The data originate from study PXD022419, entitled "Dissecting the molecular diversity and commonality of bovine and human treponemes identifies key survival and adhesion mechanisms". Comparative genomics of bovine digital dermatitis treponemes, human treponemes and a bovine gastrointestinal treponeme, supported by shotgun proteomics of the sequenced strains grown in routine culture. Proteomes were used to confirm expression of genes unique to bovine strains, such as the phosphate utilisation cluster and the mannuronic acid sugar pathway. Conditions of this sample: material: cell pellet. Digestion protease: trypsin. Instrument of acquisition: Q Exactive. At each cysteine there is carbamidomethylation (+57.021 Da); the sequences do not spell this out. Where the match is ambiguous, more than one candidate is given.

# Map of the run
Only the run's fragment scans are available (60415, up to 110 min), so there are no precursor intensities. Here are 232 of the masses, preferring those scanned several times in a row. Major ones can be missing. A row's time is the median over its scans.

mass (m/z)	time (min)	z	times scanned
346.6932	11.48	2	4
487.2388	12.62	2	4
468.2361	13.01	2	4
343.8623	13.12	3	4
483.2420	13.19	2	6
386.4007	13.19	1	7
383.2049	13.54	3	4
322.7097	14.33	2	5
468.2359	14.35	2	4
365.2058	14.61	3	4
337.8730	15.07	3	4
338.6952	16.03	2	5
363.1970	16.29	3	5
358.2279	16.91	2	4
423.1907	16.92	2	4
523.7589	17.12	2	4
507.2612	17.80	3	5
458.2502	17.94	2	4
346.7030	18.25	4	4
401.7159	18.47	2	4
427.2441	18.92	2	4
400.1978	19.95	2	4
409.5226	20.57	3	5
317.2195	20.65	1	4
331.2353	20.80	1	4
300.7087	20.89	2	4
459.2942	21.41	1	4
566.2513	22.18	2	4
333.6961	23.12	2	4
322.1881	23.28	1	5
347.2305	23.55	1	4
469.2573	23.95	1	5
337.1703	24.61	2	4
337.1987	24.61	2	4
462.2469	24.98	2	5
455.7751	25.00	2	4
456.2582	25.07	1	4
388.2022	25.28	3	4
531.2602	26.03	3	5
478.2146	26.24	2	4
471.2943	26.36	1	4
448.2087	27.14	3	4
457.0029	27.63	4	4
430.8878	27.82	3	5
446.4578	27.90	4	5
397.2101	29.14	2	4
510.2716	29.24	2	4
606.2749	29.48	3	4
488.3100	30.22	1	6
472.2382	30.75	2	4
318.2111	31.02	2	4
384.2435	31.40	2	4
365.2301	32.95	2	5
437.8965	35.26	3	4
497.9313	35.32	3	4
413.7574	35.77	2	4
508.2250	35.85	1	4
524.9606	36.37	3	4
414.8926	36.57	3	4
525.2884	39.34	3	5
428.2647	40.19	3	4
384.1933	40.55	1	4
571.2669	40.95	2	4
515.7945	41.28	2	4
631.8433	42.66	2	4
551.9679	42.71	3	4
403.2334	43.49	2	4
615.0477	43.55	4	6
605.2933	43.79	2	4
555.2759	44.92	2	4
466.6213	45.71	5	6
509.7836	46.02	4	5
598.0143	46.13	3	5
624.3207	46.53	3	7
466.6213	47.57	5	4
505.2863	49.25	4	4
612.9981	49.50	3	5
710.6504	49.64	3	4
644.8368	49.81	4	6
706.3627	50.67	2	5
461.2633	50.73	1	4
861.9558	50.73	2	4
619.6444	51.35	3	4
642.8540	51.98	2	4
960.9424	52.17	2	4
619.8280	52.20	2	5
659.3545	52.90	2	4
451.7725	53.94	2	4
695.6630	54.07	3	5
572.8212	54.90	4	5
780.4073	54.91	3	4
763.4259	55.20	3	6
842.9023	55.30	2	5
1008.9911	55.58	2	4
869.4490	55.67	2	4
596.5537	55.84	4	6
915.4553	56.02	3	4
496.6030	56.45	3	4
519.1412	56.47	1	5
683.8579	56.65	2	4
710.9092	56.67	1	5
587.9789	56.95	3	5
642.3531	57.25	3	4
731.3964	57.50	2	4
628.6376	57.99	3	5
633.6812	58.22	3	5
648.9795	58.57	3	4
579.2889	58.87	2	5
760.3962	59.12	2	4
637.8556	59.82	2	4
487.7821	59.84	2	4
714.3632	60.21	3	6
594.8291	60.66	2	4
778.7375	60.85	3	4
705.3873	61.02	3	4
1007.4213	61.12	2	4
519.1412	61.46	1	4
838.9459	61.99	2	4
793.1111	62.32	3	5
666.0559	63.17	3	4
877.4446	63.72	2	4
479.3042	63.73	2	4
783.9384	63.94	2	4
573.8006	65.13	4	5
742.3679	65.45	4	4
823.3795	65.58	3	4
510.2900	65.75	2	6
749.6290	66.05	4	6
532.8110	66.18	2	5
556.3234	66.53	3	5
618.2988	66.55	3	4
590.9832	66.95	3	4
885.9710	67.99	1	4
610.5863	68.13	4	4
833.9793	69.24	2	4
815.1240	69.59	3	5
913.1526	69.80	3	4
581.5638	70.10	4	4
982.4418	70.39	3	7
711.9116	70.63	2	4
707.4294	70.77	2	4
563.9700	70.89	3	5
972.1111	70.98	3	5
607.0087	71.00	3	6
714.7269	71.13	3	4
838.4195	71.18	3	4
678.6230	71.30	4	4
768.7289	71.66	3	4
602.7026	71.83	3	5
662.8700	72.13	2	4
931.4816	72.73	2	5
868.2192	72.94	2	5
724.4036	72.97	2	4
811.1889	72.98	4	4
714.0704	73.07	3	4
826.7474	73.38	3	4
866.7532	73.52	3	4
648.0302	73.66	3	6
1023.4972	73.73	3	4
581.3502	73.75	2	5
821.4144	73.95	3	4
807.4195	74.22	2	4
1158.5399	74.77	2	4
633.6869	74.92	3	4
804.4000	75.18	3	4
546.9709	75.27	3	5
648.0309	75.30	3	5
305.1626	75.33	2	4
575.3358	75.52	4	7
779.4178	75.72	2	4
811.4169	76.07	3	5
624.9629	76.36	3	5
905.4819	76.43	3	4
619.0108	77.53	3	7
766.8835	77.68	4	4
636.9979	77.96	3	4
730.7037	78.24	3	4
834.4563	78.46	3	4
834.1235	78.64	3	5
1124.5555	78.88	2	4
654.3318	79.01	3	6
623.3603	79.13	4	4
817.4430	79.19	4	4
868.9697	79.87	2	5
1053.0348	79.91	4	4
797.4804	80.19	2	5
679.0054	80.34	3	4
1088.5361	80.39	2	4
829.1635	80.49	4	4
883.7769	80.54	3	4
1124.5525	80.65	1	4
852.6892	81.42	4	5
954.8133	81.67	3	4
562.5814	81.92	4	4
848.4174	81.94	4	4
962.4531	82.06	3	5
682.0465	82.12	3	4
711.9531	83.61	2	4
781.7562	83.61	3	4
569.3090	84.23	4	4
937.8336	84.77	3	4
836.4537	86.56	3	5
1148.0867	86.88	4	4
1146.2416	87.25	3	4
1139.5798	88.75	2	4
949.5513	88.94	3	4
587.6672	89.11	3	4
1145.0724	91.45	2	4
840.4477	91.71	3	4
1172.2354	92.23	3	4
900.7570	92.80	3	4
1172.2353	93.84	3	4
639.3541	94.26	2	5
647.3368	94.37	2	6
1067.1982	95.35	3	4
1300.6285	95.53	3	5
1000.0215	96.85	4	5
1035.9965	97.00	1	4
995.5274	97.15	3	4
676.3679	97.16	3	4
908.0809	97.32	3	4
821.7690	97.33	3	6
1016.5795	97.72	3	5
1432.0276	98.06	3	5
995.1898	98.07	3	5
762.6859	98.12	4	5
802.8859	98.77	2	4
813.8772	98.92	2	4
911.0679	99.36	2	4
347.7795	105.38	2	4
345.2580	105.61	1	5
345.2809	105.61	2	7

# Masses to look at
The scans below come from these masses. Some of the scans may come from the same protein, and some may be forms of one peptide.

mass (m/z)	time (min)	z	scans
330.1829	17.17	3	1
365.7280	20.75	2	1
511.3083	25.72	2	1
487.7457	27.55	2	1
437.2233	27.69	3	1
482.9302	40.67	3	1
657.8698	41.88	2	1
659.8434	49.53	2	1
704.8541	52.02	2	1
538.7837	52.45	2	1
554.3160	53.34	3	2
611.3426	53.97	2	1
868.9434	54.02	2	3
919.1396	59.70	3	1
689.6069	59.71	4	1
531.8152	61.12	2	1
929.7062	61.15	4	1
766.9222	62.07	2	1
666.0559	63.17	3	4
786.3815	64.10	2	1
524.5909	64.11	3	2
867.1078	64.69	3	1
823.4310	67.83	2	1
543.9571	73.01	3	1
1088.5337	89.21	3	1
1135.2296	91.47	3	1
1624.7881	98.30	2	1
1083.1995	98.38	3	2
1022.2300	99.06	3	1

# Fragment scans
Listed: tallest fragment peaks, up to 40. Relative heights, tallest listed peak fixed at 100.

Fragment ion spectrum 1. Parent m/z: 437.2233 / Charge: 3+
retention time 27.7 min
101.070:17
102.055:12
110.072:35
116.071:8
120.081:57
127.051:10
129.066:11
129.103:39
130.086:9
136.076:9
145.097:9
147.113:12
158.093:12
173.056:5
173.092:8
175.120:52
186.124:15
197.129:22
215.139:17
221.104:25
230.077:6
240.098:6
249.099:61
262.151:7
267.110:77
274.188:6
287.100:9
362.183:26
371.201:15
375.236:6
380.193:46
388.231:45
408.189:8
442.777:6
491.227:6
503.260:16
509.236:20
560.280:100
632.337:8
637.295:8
Fragment assignments:
175.120 y1
274.188 y2
388.231 y3
503.260 y4
560.280 y5
267.110 b2
380.193 b3
509.236 b4
637.295 b5
158.093 y1-NH3
371.201 y3-NH3
249.099 b2-H2O
362.183 b3-H2O
491.227 b4-H2O
102.055 a1
173.056 int(GD)
230.077 int(DN)
287.100 int(GDN)
101.070 immonium Q
110.072 immonium H
Assignment: EHIEQIGDNVR (99%)
From: Tryptophan--tRNA ligase (trpS, A0A0B7GX31, Treponema phagedenis)

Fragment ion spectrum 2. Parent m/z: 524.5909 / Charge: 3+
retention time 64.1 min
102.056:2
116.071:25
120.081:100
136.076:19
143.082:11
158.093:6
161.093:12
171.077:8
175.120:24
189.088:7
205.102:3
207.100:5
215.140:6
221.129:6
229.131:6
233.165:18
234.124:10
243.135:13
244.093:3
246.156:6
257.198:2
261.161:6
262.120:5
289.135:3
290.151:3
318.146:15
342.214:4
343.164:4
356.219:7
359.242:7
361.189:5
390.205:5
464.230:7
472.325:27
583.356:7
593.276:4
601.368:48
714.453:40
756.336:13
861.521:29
Fragment assignments:
175.120 y1
464.230 y4
593.276 y5
756.336 y6
262.120 b2
361.189 b3
158.093 y1-NH3
289.135 y2-NH3
234.124 a2
343.164 int(VDQ)
102.056 immonium E
120.081 immonium F
136.076 immonium Y
Assignment: NFVDQVIYEGTMR (99%)
From: Tryptophan--tRNA ligase (trpS, A0A0B7GX31, Treponema phagedenis)
Likely interfering peptide: STFLEILAR (2+, m/z 525.31): b2 189.088, y2 246.156, y3 359.242, y4 472.325, y5 601.368, y6 714.453, y7 861.521

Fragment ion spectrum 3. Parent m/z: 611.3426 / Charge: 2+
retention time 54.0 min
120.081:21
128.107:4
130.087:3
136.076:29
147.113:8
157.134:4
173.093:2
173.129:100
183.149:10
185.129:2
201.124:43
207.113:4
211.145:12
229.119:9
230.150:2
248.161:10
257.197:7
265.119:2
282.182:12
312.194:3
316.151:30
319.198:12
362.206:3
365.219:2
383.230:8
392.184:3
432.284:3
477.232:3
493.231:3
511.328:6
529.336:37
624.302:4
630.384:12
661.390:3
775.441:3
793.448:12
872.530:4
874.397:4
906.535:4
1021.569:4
Fragment assignments:
147.113 y1
248.161 y2
319.198 y3
432.284 y4
529.336 y5
630.384 y6
793.448 y7
906.535 y8
1021.569 y9
201.124 b2
316.151 b3
130.087 y1-NH3
230.150 y2-H2O
511.328 y5-H2O
775.441 y7-H2O
173.129 a2
157.134 int(LA-CO)
173.093 int(AT)
183.149 int(PL-CO)
185.129 int(LA)
211.145 int(PL)
229.119 int(LD)
265.119 int(YT)
282.182 int(PLA)
312.194 int(TPL)
383.230 int(TPLA)
392.184 int(DLY)
493.231 int(DLYT)
136.076 immonium Y
Assignment: SLDLYTPLATK (99%)
From: Uncharacterized protein (FUT82_10540, A0A0B7GX27, Treponema phagedenis)
Likely interfering peptide: LSFSYFDNTK (2+, m/z 611.30): y3 362.206, y4 477.232, y5 624.302, y7 874.397

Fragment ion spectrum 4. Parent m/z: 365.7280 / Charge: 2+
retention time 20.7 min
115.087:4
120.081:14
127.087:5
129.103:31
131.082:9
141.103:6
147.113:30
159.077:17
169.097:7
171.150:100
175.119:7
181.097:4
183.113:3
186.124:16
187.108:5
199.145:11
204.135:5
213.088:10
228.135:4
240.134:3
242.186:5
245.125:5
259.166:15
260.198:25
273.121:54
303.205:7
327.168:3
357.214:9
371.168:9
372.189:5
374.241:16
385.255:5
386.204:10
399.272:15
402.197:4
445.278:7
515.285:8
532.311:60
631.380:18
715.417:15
Fragment assignments:
147.113 y1
260.198 y2
374.241 y3
445.278 y4
532.311 y5
631.380 y6
199.145 b2
357.214 b4
129.103 y1-H2O
242.186 y2-H2O
515.285 y5-NH3
171.150 a2
131.082 int(SA-CO)
159.077 int(SA)
169.097 int(VS-H2O)
187.108 int(VS)
228.135 int(NL)
273.121 int(SAN)
372.189 int(VSAN)
386.204 int(SANL)
Assignment: VVSANLK (99%)
From: Uncharacterized protein (FUT82_10540, A0A0B7GX27, Treponema phagedenis)

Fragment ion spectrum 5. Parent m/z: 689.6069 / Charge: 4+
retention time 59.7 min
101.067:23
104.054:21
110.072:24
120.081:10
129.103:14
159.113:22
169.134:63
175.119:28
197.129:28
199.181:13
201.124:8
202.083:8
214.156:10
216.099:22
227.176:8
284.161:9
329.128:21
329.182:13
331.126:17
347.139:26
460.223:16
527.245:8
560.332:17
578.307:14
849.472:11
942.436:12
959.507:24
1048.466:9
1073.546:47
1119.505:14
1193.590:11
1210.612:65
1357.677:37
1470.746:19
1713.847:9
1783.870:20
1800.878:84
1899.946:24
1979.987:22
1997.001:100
Fragment assignments:
175.119 y1
560.332 y4
959.507 y8
1073.546 y9
1210.612 y10
1357.677 y11
1713.847 y14
1800.878 y15
1899.946 y16
1997.001 y17
347.139 b3
460.223 b4
1193.590 y10-NH3
1979.987 y17-NH3
329.128 b3-H2O
169.134 int(VP-CO)
197.129 int(VP)
199.181 int(LI-CO)
201.124 int(IS)
202.083 int(SN)
216.099 int(SQ)
227.176 int(LI)
284.161 int(SVP)
329.182 int(SQL)
331.126 int(SNE)
527.245 int(PVSNE)
104.054 immonium M
110.072 immonium H
120.081 immonium F
Assignment: MSQLISVPVSNELFHNGNVEAWKR (99%)
From: Uncharacterized protein (FUT82_10540, A0A0B7GX27, Treponema phagedenis)

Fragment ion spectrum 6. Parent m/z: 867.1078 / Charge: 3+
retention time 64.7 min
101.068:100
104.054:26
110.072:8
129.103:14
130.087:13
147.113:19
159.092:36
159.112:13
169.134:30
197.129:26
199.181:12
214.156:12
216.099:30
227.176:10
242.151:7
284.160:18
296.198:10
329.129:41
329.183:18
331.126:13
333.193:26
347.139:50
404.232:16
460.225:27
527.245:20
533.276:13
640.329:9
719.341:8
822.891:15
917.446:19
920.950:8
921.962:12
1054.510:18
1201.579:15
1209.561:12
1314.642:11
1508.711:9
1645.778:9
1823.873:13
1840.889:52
Relative to scan 5, this peptide measures about 156.10 Da lighter. Shared peaks include scan 5's b3 and b4. Moved by the same mass: scan 5's y4 to 404.232 (y3 here), y9 to 917.446 (y8 here), y10 to 1054.510 (y9 here), y11 to 1201.579 (y10 here), y17 to 1840.889 (y16 here).
Fragment assignments:
147.113 y1
333.193 y2
404.232 y3
533.276 y4
917.446 y8
1054.510 y9
1201.579 y10
1314.642 y11
822.891 y14(2+)
1840.889 y16
920.950 y16(2+)
347.139 b3
460.225 b4
129.103 y1-H2O
130.087 y1-NH3
1823.873 y16-NH3
329.129 b3-H2O
169.134 int(VP-CO)
197.129 int(VP)
199.181 int(LI-CO)
214.156 int(QL-CO)
216.099 int(SQ)
227.176 int(LI)
242.151 int(QL)
284.160 int(SVP)
296.198 int(VPV)
329.183 int(SQL)
331.126 int(SNE)
527.245 int(PVSNE)
640.329 int(PVSNEL)
104.054 immonium M
110.072 immonium H
159.092 immonium W
Assignment: MSQLISVPVSNELFHNGNVEAWK (99%)
From: Uncharacterized protein (FUT82_10540, A0A0B7GX27, Treponema phagedenis)

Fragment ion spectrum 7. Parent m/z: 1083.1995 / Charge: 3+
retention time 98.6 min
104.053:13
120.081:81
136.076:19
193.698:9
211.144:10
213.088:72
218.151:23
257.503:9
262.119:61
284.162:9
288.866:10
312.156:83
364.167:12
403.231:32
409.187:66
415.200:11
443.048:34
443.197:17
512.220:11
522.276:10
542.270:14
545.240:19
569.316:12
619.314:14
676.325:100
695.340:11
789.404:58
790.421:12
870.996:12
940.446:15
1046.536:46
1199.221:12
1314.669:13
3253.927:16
Fragment assignments:
218.151 y2
403.231 y4
619.314 y6
676.325 y7
789.404 y8
1046.536 y11
262.119 b2
409.187 b3
522.276 b4
211.144 int(PI)
213.088 int(PD)
312.156 int(PDV)
443.197 int(PDVM)
104.053 immonium M
120.081 immonium F
136.076 immonium Y
Assignment: FNFLYGDVFPIPDVMVSEMGSLIGTDGQAK (90%)
From: Tryptophan--tRNA ligase (trpS, A0A0B7GX31, Treponema phagedenis)

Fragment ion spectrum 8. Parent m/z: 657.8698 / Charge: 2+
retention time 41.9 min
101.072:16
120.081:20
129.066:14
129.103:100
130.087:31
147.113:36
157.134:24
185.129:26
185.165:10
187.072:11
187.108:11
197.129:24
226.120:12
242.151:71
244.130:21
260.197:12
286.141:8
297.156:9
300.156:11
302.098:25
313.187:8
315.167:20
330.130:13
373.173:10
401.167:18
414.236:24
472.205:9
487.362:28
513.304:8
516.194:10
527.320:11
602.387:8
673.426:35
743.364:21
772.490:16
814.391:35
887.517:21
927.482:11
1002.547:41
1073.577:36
Fragment assignments:
147.113 y1
260.197 y2
487.362 y4
602.387 y5
673.426 y6
772.490 y7
887.517 y8
1002.547 y9
1073.577 y10
129.066 b2
242.151 b3
313.187 b4
129.103 y1-H2O
130.087 y1-NH3
101.072 a2
157.134 int(AL-CO)
185.129 int(AL)
187.072 int(AD)
244.130 int(DK)
286.141 int(DVA)
300.156 int(LAD)
302.098 int(ADD)
315.167 int(ADK)
330.130 int(DDV)
401.167 int(ADDV)
414.236 int(VADK)
Assignment: GALADDVADKVIK (99%)
From: Uncharacterized protein (FUT82_10540, A0A0B7GX27, Treponema phagedenis)

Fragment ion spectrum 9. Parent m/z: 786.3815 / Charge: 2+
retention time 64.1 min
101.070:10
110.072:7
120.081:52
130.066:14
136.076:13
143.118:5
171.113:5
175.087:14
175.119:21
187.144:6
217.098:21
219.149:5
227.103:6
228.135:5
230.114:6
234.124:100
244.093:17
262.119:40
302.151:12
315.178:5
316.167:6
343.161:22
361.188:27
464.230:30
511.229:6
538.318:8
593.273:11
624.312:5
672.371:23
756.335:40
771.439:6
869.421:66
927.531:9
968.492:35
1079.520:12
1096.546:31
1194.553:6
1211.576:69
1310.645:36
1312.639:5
The same neutral mass as scan 2, in a different charge state and at about the same time. Recurring here: scan 2's b2, b3, y1, y4, y5 and y6.
Fragment assignments:
175.119 y1
464.230 y4
593.273 y5
756.335 y6
869.421 y7
968.492 y8
1096.546 y9
1211.576 y10
1310.645 y11
262.119 b2
361.188 b3
1079.520 y9-NH3
1194.553 y10-NH3
234.124 a2
228.135 int(QV)
244.093 int(DQ)
343.161 int(VDQ)
101.070 immonium Q
120.081 immonium F
136.076 immonium Y
Assignment: NFVDQVIYEGTMR (99%)
From: Tryptophan--tRNA ligase (trpS, A0A0B7GX31, Treponema phagedenis)

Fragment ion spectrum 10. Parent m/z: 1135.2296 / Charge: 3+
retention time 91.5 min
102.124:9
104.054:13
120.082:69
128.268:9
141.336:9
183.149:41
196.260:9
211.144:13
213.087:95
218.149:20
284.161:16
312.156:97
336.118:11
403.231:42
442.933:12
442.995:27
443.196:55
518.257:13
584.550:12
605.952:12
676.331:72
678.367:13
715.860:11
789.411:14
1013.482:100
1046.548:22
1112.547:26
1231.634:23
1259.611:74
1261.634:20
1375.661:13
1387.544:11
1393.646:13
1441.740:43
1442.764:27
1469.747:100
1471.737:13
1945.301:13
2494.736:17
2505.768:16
Against scan 7, the neutral mass is about 156.09 Da heavier. Shared peaks include scan 7's y2, y4, y7, y8 and y11. Moved by the same mass: that scan's b4 to 678.367 (b5 here).
Fragment assignments:
218.149 y2
403.231 y4
518.257 y5
676.331 y7
789.411 y8
1046.548 y11
1393.646 y14
678.367 b5
1013.482 b8
1112.547 b9
1259.611 b10
1469.747 b12
1375.661 y14-H2O
183.149 int(PI-CO)
211.144 int(PI)
213.087 int(PD)
312.156 int(PDV)
336.118 int(YGD)
443.196 int(PDVM)
104.054 immonium M
120.082 immonium F
Assignment: RFNFLYGDVFPIPDVMVSEMGSLIGTDGQAK (90%)
From: Tryptophan--tRNA ligase (trpS, A0A0B7GX31, Treponema phagedenis)

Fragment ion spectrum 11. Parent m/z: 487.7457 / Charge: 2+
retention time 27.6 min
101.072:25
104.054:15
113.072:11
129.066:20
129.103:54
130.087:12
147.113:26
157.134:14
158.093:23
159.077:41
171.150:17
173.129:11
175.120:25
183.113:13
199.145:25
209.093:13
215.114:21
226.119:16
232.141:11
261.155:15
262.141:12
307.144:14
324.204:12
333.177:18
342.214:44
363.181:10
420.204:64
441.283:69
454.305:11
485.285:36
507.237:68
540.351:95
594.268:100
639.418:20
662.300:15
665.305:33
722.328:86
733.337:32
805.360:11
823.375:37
Relative to scan 8, the neutral mass is about 340.25 Da lighter. Shared peaks include scan 8's b2 and y1. Shifted by that mass: scan 8's y5 to 262.141 (y2 here), y6 to 333.177 (y3 here), y9 to 662.300 (y6 here), y10 to 733.337 (y7 here).
Fragment assignments:
147.113 y1
262.141 y2
333.177 y3
662.300 y6
733.337 y7
129.066 b2
129.103 y1-H2O
130.087 y1-NH3
101.072 a2
Assignment: GALADDVADK (90%)
From: Uncharacterized protein (FUT82_10540, A0A0B7GX27, Treponema phagedenis)

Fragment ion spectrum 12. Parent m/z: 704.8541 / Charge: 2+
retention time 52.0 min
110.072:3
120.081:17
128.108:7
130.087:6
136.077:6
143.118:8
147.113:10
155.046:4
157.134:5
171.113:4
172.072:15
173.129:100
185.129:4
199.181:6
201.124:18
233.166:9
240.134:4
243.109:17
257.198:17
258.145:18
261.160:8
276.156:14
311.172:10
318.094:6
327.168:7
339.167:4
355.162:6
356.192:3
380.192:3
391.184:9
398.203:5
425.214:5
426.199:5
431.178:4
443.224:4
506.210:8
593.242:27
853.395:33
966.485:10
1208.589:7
Fragment assignments:
147.113 y1
276.156 y2
391.184 y3
506.210 y4
593.242 y5
853.395 y7
966.485 y8
1208.589 y11
201.124 b2
258.145 b3
443.224 b5
130.087 y1-NH3
240.134 b3-H2O
355.162 b4-NH3
425.214 b5-H2O
426.199 b5-NH3
173.129 a2
143.118 int(IG-CO)
157.134 int(AI-CO)
171.113 int(IG)
172.072 int(GN)
185.129 int(AI)
233.166 int(IF-CO)
243.109 int(GNA)
261.160 int(IF)
318.094 int(SDD)
356.192 int(IGNA)
431.178 int(LSDD)
120.081 immonium F
Assignment: SIGNAIFLSDDEK (99%)
From: Tryptophan--tRNA ligase (trpS, A0A0B7GX31, Treponema phagedenis)

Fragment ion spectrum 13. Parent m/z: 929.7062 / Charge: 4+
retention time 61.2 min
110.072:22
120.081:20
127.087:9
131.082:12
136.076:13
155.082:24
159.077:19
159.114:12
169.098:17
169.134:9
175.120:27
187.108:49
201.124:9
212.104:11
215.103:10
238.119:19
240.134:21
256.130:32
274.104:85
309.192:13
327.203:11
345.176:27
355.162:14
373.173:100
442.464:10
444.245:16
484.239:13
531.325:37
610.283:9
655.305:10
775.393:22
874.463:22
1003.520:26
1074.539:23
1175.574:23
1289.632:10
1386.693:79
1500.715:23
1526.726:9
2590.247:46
Fragment assignments:
175.120 y1
531.325 y4
775.393 y6
874.463 y7
1003.520 y8
1074.539 y9
1175.574 y10
1289.632 y11
1386.693 y12
1500.715 y13
2590.247 y22
187.108 b2
373.173 b4
169.098 b2-H2O
240.134 b3-H2O
355.162 b4-H2O
1526.726 b29-H2O(2+)
159.114 a2
345.176 a4
127.087 int(PG-CO)
131.082 int(SA-CO)
155.082 int(PG)
159.077 int(SA)
201.124 int(TV)
212.104 int(NP)
215.103 int(DV)
238.119 int(PGT-H2O)
256.130 int(PGT)
274.104 int(SAD)
484.239 int(PGTVE)
110.072 immonium H
120.081 immonium F
136.076 immonium Y
Assignment: VSADVPGTVEGNPVFIYHDAFNPNTAEVEDLKDR (90%)
From: Tryptophan--tRNA ligase (trpS, A0A0B7GX31, Treponema phagedenis)

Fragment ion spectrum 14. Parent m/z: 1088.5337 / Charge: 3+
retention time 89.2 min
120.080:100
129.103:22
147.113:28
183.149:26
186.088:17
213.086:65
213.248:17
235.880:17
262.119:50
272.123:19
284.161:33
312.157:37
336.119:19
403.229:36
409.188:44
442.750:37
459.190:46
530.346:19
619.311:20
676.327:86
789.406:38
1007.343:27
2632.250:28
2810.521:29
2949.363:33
Fragment assignments:
147.113 y1
403.229 y4
619.311 y6
676.327 y7
789.406 y8
262.119 b2
409.188 b3
129.103 y1-H2O
442.750 y9-H2O(2+)
186.088 int(GQ)
213.086 int(PD)
272.123 int(GDV)
312.157 int(PDV)
336.119 int(YGD)
120.080 immonium F
Assignment: FNFLYGDVFPIPDVMVSEM(ox)GSLIGTDGQAK (35%); or FNFLYGDVFPIPDVM(ox)VSEMGSLIGTDGQAK (20%)
The fragments leave the site open.
From: Tryptophan--tRNA ligase (trpS, A0A0B7GX31, Treponema phagedenis), if the peptide is right

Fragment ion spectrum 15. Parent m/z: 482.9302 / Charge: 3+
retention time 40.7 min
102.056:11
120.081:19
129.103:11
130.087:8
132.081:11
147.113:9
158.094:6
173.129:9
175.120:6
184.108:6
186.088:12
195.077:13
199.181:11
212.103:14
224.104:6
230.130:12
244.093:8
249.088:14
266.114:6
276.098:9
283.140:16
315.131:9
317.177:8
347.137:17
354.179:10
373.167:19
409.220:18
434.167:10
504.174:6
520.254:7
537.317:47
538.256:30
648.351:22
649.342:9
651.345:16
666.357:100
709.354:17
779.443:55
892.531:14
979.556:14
Fragment assignments:
147.113 y1
537.317 y4
666.357 y5
779.443 y6
892.531 y7
979.556 y8
212.103 b2
283.140 b3
129.103 y1-H2O
130.087 y1-NH3
648.351 y5-H2O
195.077 b2-NH3
266.114 b3-NH3
184.108 a2
158.094 int(AN-CO)
186.088 int(AN)
354.179 int(PANA)
520.254 int(ESFR)
102.056 immonium E
120.081 immonium F
Assignment: NPANASLIESFRK (99%)
From: Uncharacterized protein (FUT82_10540, A0A0B7GX27, Treponema phagedenis)

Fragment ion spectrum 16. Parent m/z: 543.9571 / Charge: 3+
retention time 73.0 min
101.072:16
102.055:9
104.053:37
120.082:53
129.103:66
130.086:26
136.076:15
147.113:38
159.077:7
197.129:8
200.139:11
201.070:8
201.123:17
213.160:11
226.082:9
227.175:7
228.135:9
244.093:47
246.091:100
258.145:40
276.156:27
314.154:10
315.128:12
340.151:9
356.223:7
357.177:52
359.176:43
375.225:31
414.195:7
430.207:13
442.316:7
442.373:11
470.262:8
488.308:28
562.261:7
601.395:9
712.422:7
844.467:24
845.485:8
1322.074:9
Fragment assignments:
147.113 y1
276.156 y2
375.225 y3
488.308 y4
601.395 y5
844.467 y7
246.091 b2
359.176 b3
430.207 b4
129.103 y1-H2O
130.086 y1-NH3
258.145 y2-H2O
712.422 y6-H2O
200.139 int(NI-CO)
213.160 int(LV)
227.175 int(LL)
228.135 int(NI)
244.093 int(DQ)
315.128 int(ADQ)
357.177 int(DQI)
470.262 int(INEL)
101.072 immonium Q
102.055 immonium E
104.053 immonium M
Assignment: MNIADQINELLVEK (99%)
From: Uncharacterized protein (FUT82_10540, A0A0B7GX27, Treponema phagedenis)

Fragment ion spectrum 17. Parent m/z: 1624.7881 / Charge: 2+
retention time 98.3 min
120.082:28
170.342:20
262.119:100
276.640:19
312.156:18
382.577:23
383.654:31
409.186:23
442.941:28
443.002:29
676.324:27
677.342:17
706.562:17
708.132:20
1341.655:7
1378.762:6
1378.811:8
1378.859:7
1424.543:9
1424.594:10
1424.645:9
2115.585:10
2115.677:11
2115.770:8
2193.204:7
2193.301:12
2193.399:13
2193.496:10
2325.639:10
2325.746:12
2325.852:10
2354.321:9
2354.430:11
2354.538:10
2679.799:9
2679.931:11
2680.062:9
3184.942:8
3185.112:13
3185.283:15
Fragment assignments:
676.324 y7
262.119 b2
409.186 b3
312.156 int(PDV)
120.082 immonium F
Assignment: FNFLYGDVFPIPDVMVSEMGSLIGTDGQAK selected as M+1 (50%)
From: Tryptophan--tRNA ligase (trpS, A0A0B7GX31, Treponema phagedenis), if the peptide is right

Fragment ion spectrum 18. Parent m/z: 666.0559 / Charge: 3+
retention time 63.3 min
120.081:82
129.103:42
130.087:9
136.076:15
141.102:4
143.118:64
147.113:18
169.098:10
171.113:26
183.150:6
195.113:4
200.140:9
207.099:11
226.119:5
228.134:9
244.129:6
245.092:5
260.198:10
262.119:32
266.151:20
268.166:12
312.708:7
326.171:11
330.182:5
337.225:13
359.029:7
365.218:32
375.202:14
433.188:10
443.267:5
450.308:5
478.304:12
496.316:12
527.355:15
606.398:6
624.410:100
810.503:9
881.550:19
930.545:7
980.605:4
Fragment assignments:
147.113 y1
260.198 y2
527.355 y5
624.410 y6
312.708 y6(2+)
810.503 y8
881.550 y9
980.605 y10
171.113 b2
129.103 y1-H2O
130.087 y1-NH3
143.118 a2
141.102 int(PA-CO)
169.098 int(PA)
195.113 int(PP)
200.140 int(NL-CO)
228.134 int(NL)
244.129 int(DK)
262.119 int(FN)
266.151 int(PPA)
268.166 int(PAV)
365.218 int(VPPA)
375.202 int(FNL)
478.304 int(PPAVL)
120.081 immonium F
Assignment: AVFNLLDDKVASVPPAVLK (90%)
From: Uncharacterized protein (FUT82_10540, A0A0B7GX27, Treponema phagedenis)

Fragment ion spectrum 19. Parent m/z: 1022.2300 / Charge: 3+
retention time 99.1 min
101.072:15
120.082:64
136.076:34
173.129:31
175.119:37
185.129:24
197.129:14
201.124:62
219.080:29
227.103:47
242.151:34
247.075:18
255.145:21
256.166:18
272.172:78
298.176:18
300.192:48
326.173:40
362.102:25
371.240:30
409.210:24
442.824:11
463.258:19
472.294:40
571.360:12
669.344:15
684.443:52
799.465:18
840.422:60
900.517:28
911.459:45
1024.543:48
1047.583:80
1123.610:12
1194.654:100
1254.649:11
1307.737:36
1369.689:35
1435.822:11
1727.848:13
Fragment assignments:
175.119 y1
272.172 y2
371.240 y3
472.294 y4
571.360 y5
684.443 y6
799.465 y7
900.517 y8
1047.583 y9
1194.654 y10
1307.737 y11
201.124 b2
300.192 b3
463.258 b4
255.145 y2-NH3
173.129 a2
197.129 int(VP)
227.103 int(PE)
242.151 int(LQ)
298.176 int(TVP)
326.173 int(VPE)
669.344 int(PEVTEL)
101.072 immonium Q
120.082 immonium F
136.076 immonium Y
Assignment: SLVYLQSAVPEVTELQLFFTDLVTVPR (99%)
From: Tryptophan--tRNA ligase (trpS, A0A0B7GX31, Treponema phagedenis)

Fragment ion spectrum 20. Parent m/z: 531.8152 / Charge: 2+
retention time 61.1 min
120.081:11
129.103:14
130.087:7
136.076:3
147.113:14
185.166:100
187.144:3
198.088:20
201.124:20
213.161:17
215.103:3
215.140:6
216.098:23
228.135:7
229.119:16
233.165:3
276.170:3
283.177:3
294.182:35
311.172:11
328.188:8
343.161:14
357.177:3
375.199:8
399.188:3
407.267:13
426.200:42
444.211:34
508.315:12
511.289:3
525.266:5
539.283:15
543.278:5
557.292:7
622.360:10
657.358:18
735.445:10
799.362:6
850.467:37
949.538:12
Fragment assignments:
147.113 y1
294.182 y2
407.267 y3
508.315 y4
622.360 y5
735.445 y6
850.467 y7
949.538 y8
213.161 b2
328.188 b3
129.103 y1-H2O
130.087 y1-NH3
276.170 y2-H2O
185.166 a2
187.144 int(TL-CO)
198.088 int(NT-H2O)
201.124 int(DI-CO)
215.103 int(VD)
215.140 int(TL)
216.098 int(NT)
228.135 int(IN)
229.119 int(DI)
343.161 int(DIN)
444.211 int(DINT)
120.081 immonium F
Assignment: IVDINTLFK (99%)
From: Uncharacterized protein (FUT82_10540, A0A0B7GX27, Treponema phagedenis)

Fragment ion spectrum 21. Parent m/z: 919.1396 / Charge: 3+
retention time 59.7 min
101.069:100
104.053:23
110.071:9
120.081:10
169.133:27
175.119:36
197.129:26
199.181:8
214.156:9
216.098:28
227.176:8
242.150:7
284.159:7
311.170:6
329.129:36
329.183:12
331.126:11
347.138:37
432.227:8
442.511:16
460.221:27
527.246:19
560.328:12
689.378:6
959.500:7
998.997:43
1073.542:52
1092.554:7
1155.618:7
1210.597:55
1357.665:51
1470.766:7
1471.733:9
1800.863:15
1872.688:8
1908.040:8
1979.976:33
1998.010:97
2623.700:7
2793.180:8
Same neutral mass as scan 5, in a different charge state and at about the same time. Shared peaks include scan 5's b4, y1, y4, y8, y9, y10, y11 and y15.
Fragment assignments:
175.119 y1
560.328 y4
689.378 y5
959.500 y8
1073.542 y9
1210.597 y10
1357.665 y11
1470.766 y12
1800.863 y15
998.997 y17(2+)
347.138 b3
460.221 b4
1979.976 y17-NH3
329.129 b3-H2O
432.227 a4
169.133 int(VP-CO)
197.129 int(VP)
199.181 int(LI-CO)
216.098 int(SQ)
227.176 int(LI)
242.150 int(QL)
284.159 int(SVP)
311.170 int(SQL-H2O)
329.183 int(SQL)
527.246 int(PVSNE)
101.069 immonium Q
104.053 immonium M
110.071 immonium H
120.081 immonium F
Assignment: MSQLISVPVSNELFHNGNVEAWKR (99%)
From: Uncharacterized protein (FUT82_10540, A0A0B7GX27, Treponema phagedenis)

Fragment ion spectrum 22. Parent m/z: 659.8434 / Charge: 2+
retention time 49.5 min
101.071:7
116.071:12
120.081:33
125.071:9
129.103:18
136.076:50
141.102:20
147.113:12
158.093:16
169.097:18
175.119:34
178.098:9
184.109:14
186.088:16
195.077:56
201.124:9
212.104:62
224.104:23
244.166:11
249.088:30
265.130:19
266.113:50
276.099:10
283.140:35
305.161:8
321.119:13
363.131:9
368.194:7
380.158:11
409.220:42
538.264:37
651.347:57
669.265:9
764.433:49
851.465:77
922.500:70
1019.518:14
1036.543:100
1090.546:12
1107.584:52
Compared with scan 15, this peptide measures about 128.10 Da lighter. The peaks in common include that scan's b2 and b3. Moved by the same mass: scan 15's y4 to 409.220 (y3 here), y5 to 538.264 (y4 here), y6 to 651.347 (y5 here), y7 to 764.433 (y6 here), y8 to 851.465 (y7 here).
Fragment assignments:
175.119 y1
409.220 y3
538.264 y4
651.347 y5
764.433 y6
851.465 y7
922.500 y8
1036.543 y9
1107.584 y10
212.104 b2
283.140 b3
158.093 y1-NH3
305.161 y2-NH3
1019.518 y9-NH3
1090.546 y10-NH3
195.077 b2-NH3
265.130 b3-H2O
266.113 b3-NH3
380.158 b4-NH3
184.109 a2
141.102 int(PA-CO)
169.097 int(PA)
186.088 int(AN)
201.124 int(SL)
120.081 immonium F
Assignment: NPANASLIESFR (99%)
From: Uncharacterized protein (FUT82_10540, A0A0B7GX27, Treponema phagedenis)

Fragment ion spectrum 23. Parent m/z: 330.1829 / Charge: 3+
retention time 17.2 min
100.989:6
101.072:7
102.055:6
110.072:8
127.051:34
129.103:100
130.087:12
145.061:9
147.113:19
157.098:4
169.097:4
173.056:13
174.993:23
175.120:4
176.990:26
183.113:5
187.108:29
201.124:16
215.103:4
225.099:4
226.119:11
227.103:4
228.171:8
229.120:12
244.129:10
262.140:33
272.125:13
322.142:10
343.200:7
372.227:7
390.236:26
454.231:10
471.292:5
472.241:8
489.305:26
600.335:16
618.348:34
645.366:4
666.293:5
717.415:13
Fragment assignments:
147.113 y1
262.140 y2
390.236 y3
489.305 y4
618.348 y5
717.415 y6
157.098 b2
272.125 b3
130.087 y1-NH3
372.227 y3-H2O
187.108 y3-NH3(2+)
471.292 y4-H2O
600.335 y5-H2O
129.103 a2
244.129 a3
145.061 int(GD-CO)
173.056 int(GD)
201.124 int(VE-CO)
215.103 int(DV)
228.171 int(VK)
229.120 int(VE)
343.200 int(VKD)
472.241 int(EVKD)
102.055 immonium E
Assignment: VGDVEVKDK (99%)
From: Tryptophan--tRNA ligase (trpS, A0A0B7GX31, Treponema phagedenis)

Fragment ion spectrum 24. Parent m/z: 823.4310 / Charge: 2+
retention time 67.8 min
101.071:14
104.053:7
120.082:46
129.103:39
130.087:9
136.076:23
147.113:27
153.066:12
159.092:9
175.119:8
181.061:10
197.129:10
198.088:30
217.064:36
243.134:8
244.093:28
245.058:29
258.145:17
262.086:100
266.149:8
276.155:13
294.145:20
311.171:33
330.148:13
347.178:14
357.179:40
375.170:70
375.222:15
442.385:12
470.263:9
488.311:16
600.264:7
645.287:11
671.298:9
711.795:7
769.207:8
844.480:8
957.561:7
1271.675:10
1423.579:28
Against scan 16, the neutral mass is about 16.00 Da heavier. Recurring here: scan 16's y1, y2, y3, y4 and y7. Moved by the same mass: that scan's b2 to 262.086, b3 to 375.170.
Fragment assignments:
147.113 y1
276.155 y2
375.222 y3
488.311 y4
844.480 y7
957.561 y8
1271.675 y11
262.086 b2
375.170 b3
129.103 y1-H2O
130.087 y1-NH3
258.145 y2-H2O
198.088 b2-CH4SO
245.058 b2-NH3
311.171 b3-CH4SO
347.178 a3
243.134 int(EL)
244.093 int(DQ)
357.179 int(DQI)
470.263 int(INEL)
101.071 immonium Q
104.053 immonium M
Assignment: M(ox)NIADQINELLVEK (99%)
From: Uncharacterized protein (FUT82_10540, A0A0B7GX27, Treponema phagedenis)

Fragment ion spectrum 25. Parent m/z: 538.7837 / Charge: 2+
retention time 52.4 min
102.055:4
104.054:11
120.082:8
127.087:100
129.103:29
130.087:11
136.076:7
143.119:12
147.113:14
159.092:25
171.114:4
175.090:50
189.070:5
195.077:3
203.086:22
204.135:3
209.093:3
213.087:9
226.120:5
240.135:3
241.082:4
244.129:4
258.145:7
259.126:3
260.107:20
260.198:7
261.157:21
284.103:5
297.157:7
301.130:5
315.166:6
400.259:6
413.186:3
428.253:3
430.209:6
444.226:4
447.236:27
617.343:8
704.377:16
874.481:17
Fragment assignments:
147.113 y1
261.157 y2
447.236 y3
617.343 y5
704.377 y6
874.481 y8
203.086 b2
260.107 b3
129.103 y1-H2O
130.087 y1-NH3
244.129 y2-NH3
430.209 y3-NH3
175.090 a2
143.119 int(GL-CO)
171.114 int(GL)
189.070 int(MG)
240.135 int(GLS-H2O)
258.145 int(GLS)
301.130 int(WN)
315.166 int(GLSG)
444.226 int(SGIW)
104.054 immonium M
159.092 immonium W
Assignment: AMGLSGIWNK (99%)
From: Tryptophan--tRNA ligase (trpS, A0A0B7GX31, Treponema phagedenis)

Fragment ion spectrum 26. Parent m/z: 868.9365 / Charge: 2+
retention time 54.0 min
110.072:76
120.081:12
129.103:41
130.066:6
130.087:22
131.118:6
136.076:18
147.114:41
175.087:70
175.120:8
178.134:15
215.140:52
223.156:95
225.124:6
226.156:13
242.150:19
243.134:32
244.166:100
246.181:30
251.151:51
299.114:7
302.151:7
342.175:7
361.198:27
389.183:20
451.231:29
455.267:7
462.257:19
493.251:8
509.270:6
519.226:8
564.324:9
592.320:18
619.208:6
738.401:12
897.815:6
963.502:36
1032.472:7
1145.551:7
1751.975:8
Fragment assignments:
147.114 y1
244.166 y2
519.226 y4
1032.472 y9
1145.551 y10
251.151 b2
493.251 b4
592.320 b5
129.103 y1-H2O
130.087 y1-NH3
226.156 y2-H2O
361.198 b3-H2O
223.156 a2
564.324 a5
242.150 int(IQ)
342.175 int(QNV)
110.072 immonium H
Assignment: HIQNVLAVLDDCDPK (99%)
From: Uncharacterized protein (FUT82_10540, A0A0B7GX27, Treponema phagedenis)

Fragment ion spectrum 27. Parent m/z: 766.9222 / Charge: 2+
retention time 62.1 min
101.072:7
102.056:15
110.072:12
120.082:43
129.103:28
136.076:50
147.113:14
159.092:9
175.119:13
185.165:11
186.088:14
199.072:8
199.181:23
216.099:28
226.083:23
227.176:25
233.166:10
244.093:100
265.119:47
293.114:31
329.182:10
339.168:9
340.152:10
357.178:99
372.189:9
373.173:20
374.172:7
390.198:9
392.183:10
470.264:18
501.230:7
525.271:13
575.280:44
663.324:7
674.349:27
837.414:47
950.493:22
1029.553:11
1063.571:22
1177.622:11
Fragment assignments:
147.113 y1
390.198 y3
575.280 y5
674.349 y6
837.414 y7
950.493 y8
1063.571 y9
244.093 b2
357.178 b3
470.264 b4
129.103 y1-H2O
372.189 y3-H2O
373.173 y3-NH3
501.230 y4-NH3
226.083 b2-H2O
339.168 b3-H2O
340.152 b3-NH3
216.099 a2
329.182 a3
186.088 int(GQ)
199.181 int(LL-CO)
227.176 int(LL)
101.072 immonium Q
102.056 immonium E
136.076 immonium Y
Assignment: NELLLIYVGQQDK (99%)
From: Uncharacterized protein (FUT82_10540, A0A0B7GX27, Treponema phagedenis)

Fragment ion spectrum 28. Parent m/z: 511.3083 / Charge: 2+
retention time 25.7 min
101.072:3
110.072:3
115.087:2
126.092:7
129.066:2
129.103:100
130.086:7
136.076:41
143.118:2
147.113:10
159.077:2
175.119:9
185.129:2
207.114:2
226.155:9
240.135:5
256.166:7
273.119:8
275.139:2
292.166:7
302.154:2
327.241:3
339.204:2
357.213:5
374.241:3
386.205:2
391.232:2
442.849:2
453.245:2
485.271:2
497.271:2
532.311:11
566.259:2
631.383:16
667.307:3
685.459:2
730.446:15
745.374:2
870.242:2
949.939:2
Relative to scan 4, the neutral mass is about 291.16 Da heavier. Shared peaks include that scan's y1, y3, y5 and y6.
Fragment assignments:
147.113 y1
374.241 y3
532.311 y5
631.383 y6
730.446 y7
292.166 b2
391.232 b3
129.103 y1-H2O
130.086 y1-NH3
357.213 y3-NH3
275.139 b2-NH3
273.119 int(SAN)
327.241 int(KVV)
386.205 int(SANL)
136.076 immonium Y
Assignment: YKVVSANLK (99%)
From: Uncharacterized protein (FUT82_10540, A0A0B7GX27, Treponema phagedenis)

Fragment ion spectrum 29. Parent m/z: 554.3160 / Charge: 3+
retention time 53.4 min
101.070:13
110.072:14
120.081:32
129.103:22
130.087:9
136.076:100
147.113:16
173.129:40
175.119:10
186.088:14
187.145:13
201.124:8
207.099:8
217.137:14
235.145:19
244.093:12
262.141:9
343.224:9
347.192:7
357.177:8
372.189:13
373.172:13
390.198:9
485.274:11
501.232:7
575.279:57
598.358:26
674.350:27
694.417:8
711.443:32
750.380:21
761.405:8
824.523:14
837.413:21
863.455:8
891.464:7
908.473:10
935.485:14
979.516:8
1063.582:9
Against scan 27, this peptide measures about 128.10 Da heavier. Shared peaks include that scan's y1, y3, y5, y6, y7 and y9. Moved by the same mass: that scan's b2 to 372.189 (b3 here), b3 to 485.274 (b4 here), b4 to 598.358 (b5 here).
Fragment assignments:
147.113 y1
262.141 y2
390.198 y3
575.279 y5
674.350 y6
837.413 y7
1063.582 y9
372.189 b3
485.274 b4
598.358 b5
711.443 b6
824.523 b7
129.103 y1-H2O
130.087 y1-NH3
373.172 y3-NH3
501.232 y4-NH3
694.417 b6-NH3
186.088 int(GQ)
244.093 int(NE)
357.177 int(NEL)
101.070 immonium Q
136.076 immonium Y
Assignment: KNELLLIYVGQQDK (99%)
From: Uncharacterized protein (FUT82_10540, A0A0B7GX27, Treponema phagedenis)

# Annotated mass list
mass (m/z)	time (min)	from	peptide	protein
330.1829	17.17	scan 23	VGDVEVKDK	trpS
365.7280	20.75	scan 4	VVSANLK	Uncharacterized protein (A0A0B7GX27)
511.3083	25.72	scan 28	YKVVSANLK	Uncharacterized protein (A0A0B7GX27)
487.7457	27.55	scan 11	GALADDVADK	Uncharacterized protein (A0A0B7GX27)
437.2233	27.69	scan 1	EHIEQIGDNVR	trpS
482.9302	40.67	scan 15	NPANASLIESFRK	Uncharacterized protein (A0A0B7GX27)
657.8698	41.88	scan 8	GALADDVADKVIK	Uncharacterized protein (A0A0B7GX27)
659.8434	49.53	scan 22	NPANASLIESFR	Uncharacterized protein (A0A0B7GX27)
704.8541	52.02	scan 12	SIGNAIFLSDDEK	trpS
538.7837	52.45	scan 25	AMGLSGIWNK	trpS
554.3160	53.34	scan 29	KNELLLIYVGQQDK	Uncharacterized protein (A0A0B7GX27)
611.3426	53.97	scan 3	SLDLYTPLATK	Uncharacterized protein (A0A0B7GX27)
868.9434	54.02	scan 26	HIQNVLAVLDDCDPK	Uncharacterized protein (A0A0B7GX27)
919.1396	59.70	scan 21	MSQLISVPVSNELFHNGNVEAWKR	Uncharacterized protein (A0A0B7GX27)
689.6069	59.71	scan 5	MSQLISVPVSNELFHNGNVEAWKR	Uncharacterized protein (A0A0B7GX27)
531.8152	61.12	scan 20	IVDINTLFK	Uncharacterized protein (A0A0B7GX27)
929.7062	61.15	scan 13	VSADVPGTVEGNPVFIYHDAFNPNTAEVEDLKDR	trpS
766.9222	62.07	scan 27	NELLLIYVGQQDK	Uncharacterized protein (A0A0B7GX27)
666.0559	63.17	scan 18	AVFNLLDDKVASVPPAVLK	Uncharacterized protein (A0A0B7GX27)
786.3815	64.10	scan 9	NFVDQVIYEGTMR	trpS
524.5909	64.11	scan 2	NFVDQVIYEGTMR	trpS
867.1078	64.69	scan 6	MSQLISVPVSNELFHNGNVEAWK	Uncharacterized protein (A0A0B7GX27)
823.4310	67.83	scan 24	M(ox)NIADQINELLVEK	Uncharacterized protein (A0A0B7GX27)
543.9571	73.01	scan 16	MNIADQINELLVEK	Uncharacterized protein (A0A0B7GX27)
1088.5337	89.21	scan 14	FNFLYGDVFPIPDVMVSEM(ox)GSLIGTDGQAK (only a guess)	trpS, if the peptide is right
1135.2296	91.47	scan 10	RFNFLYGDVFPIPDVMVSEMGSLIGTDGQAK	trpS
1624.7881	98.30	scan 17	FNFLYGDVFPIPDVMVSEMGSLIGTDGQAK selected as M+1 (uncertain)	trpS, if the peptide is right
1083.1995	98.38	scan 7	FNFLYGDVFPIPDVMVSEMGSLIGTDGQAK	trpS
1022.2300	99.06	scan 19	SLVYLQSAVPEVTELQLFFTDLVTVPR	trpS

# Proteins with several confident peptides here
- Scans 1, 2, 7, 9, 10, 12, 13, 19, 23 and 25: 9 peptides of Tryptophan--tRNA ligase (trpS, A0A0B7GX31, Treponema phagedenis). These scans cover residues 54-64, 80-106, 167-197, 201-213, 229-262, 268-276, 300-312 and 327-336 of its 344 residues. Scans 14 and 17 may belong here too.
- Scans 3, 4, 5, 6, 8, 11, 15, 16, 18, 20, 21, 22, 24, 26, 27, 28 and 29: 15 peptides of Uncharacterized protein (FUT82_10540, A0A0B7GX27, Treponema phagedenis). These scans cover residues 4-14, 23-51, 72-80, 119-176, 234-257 and 280-288 of its 340 residues.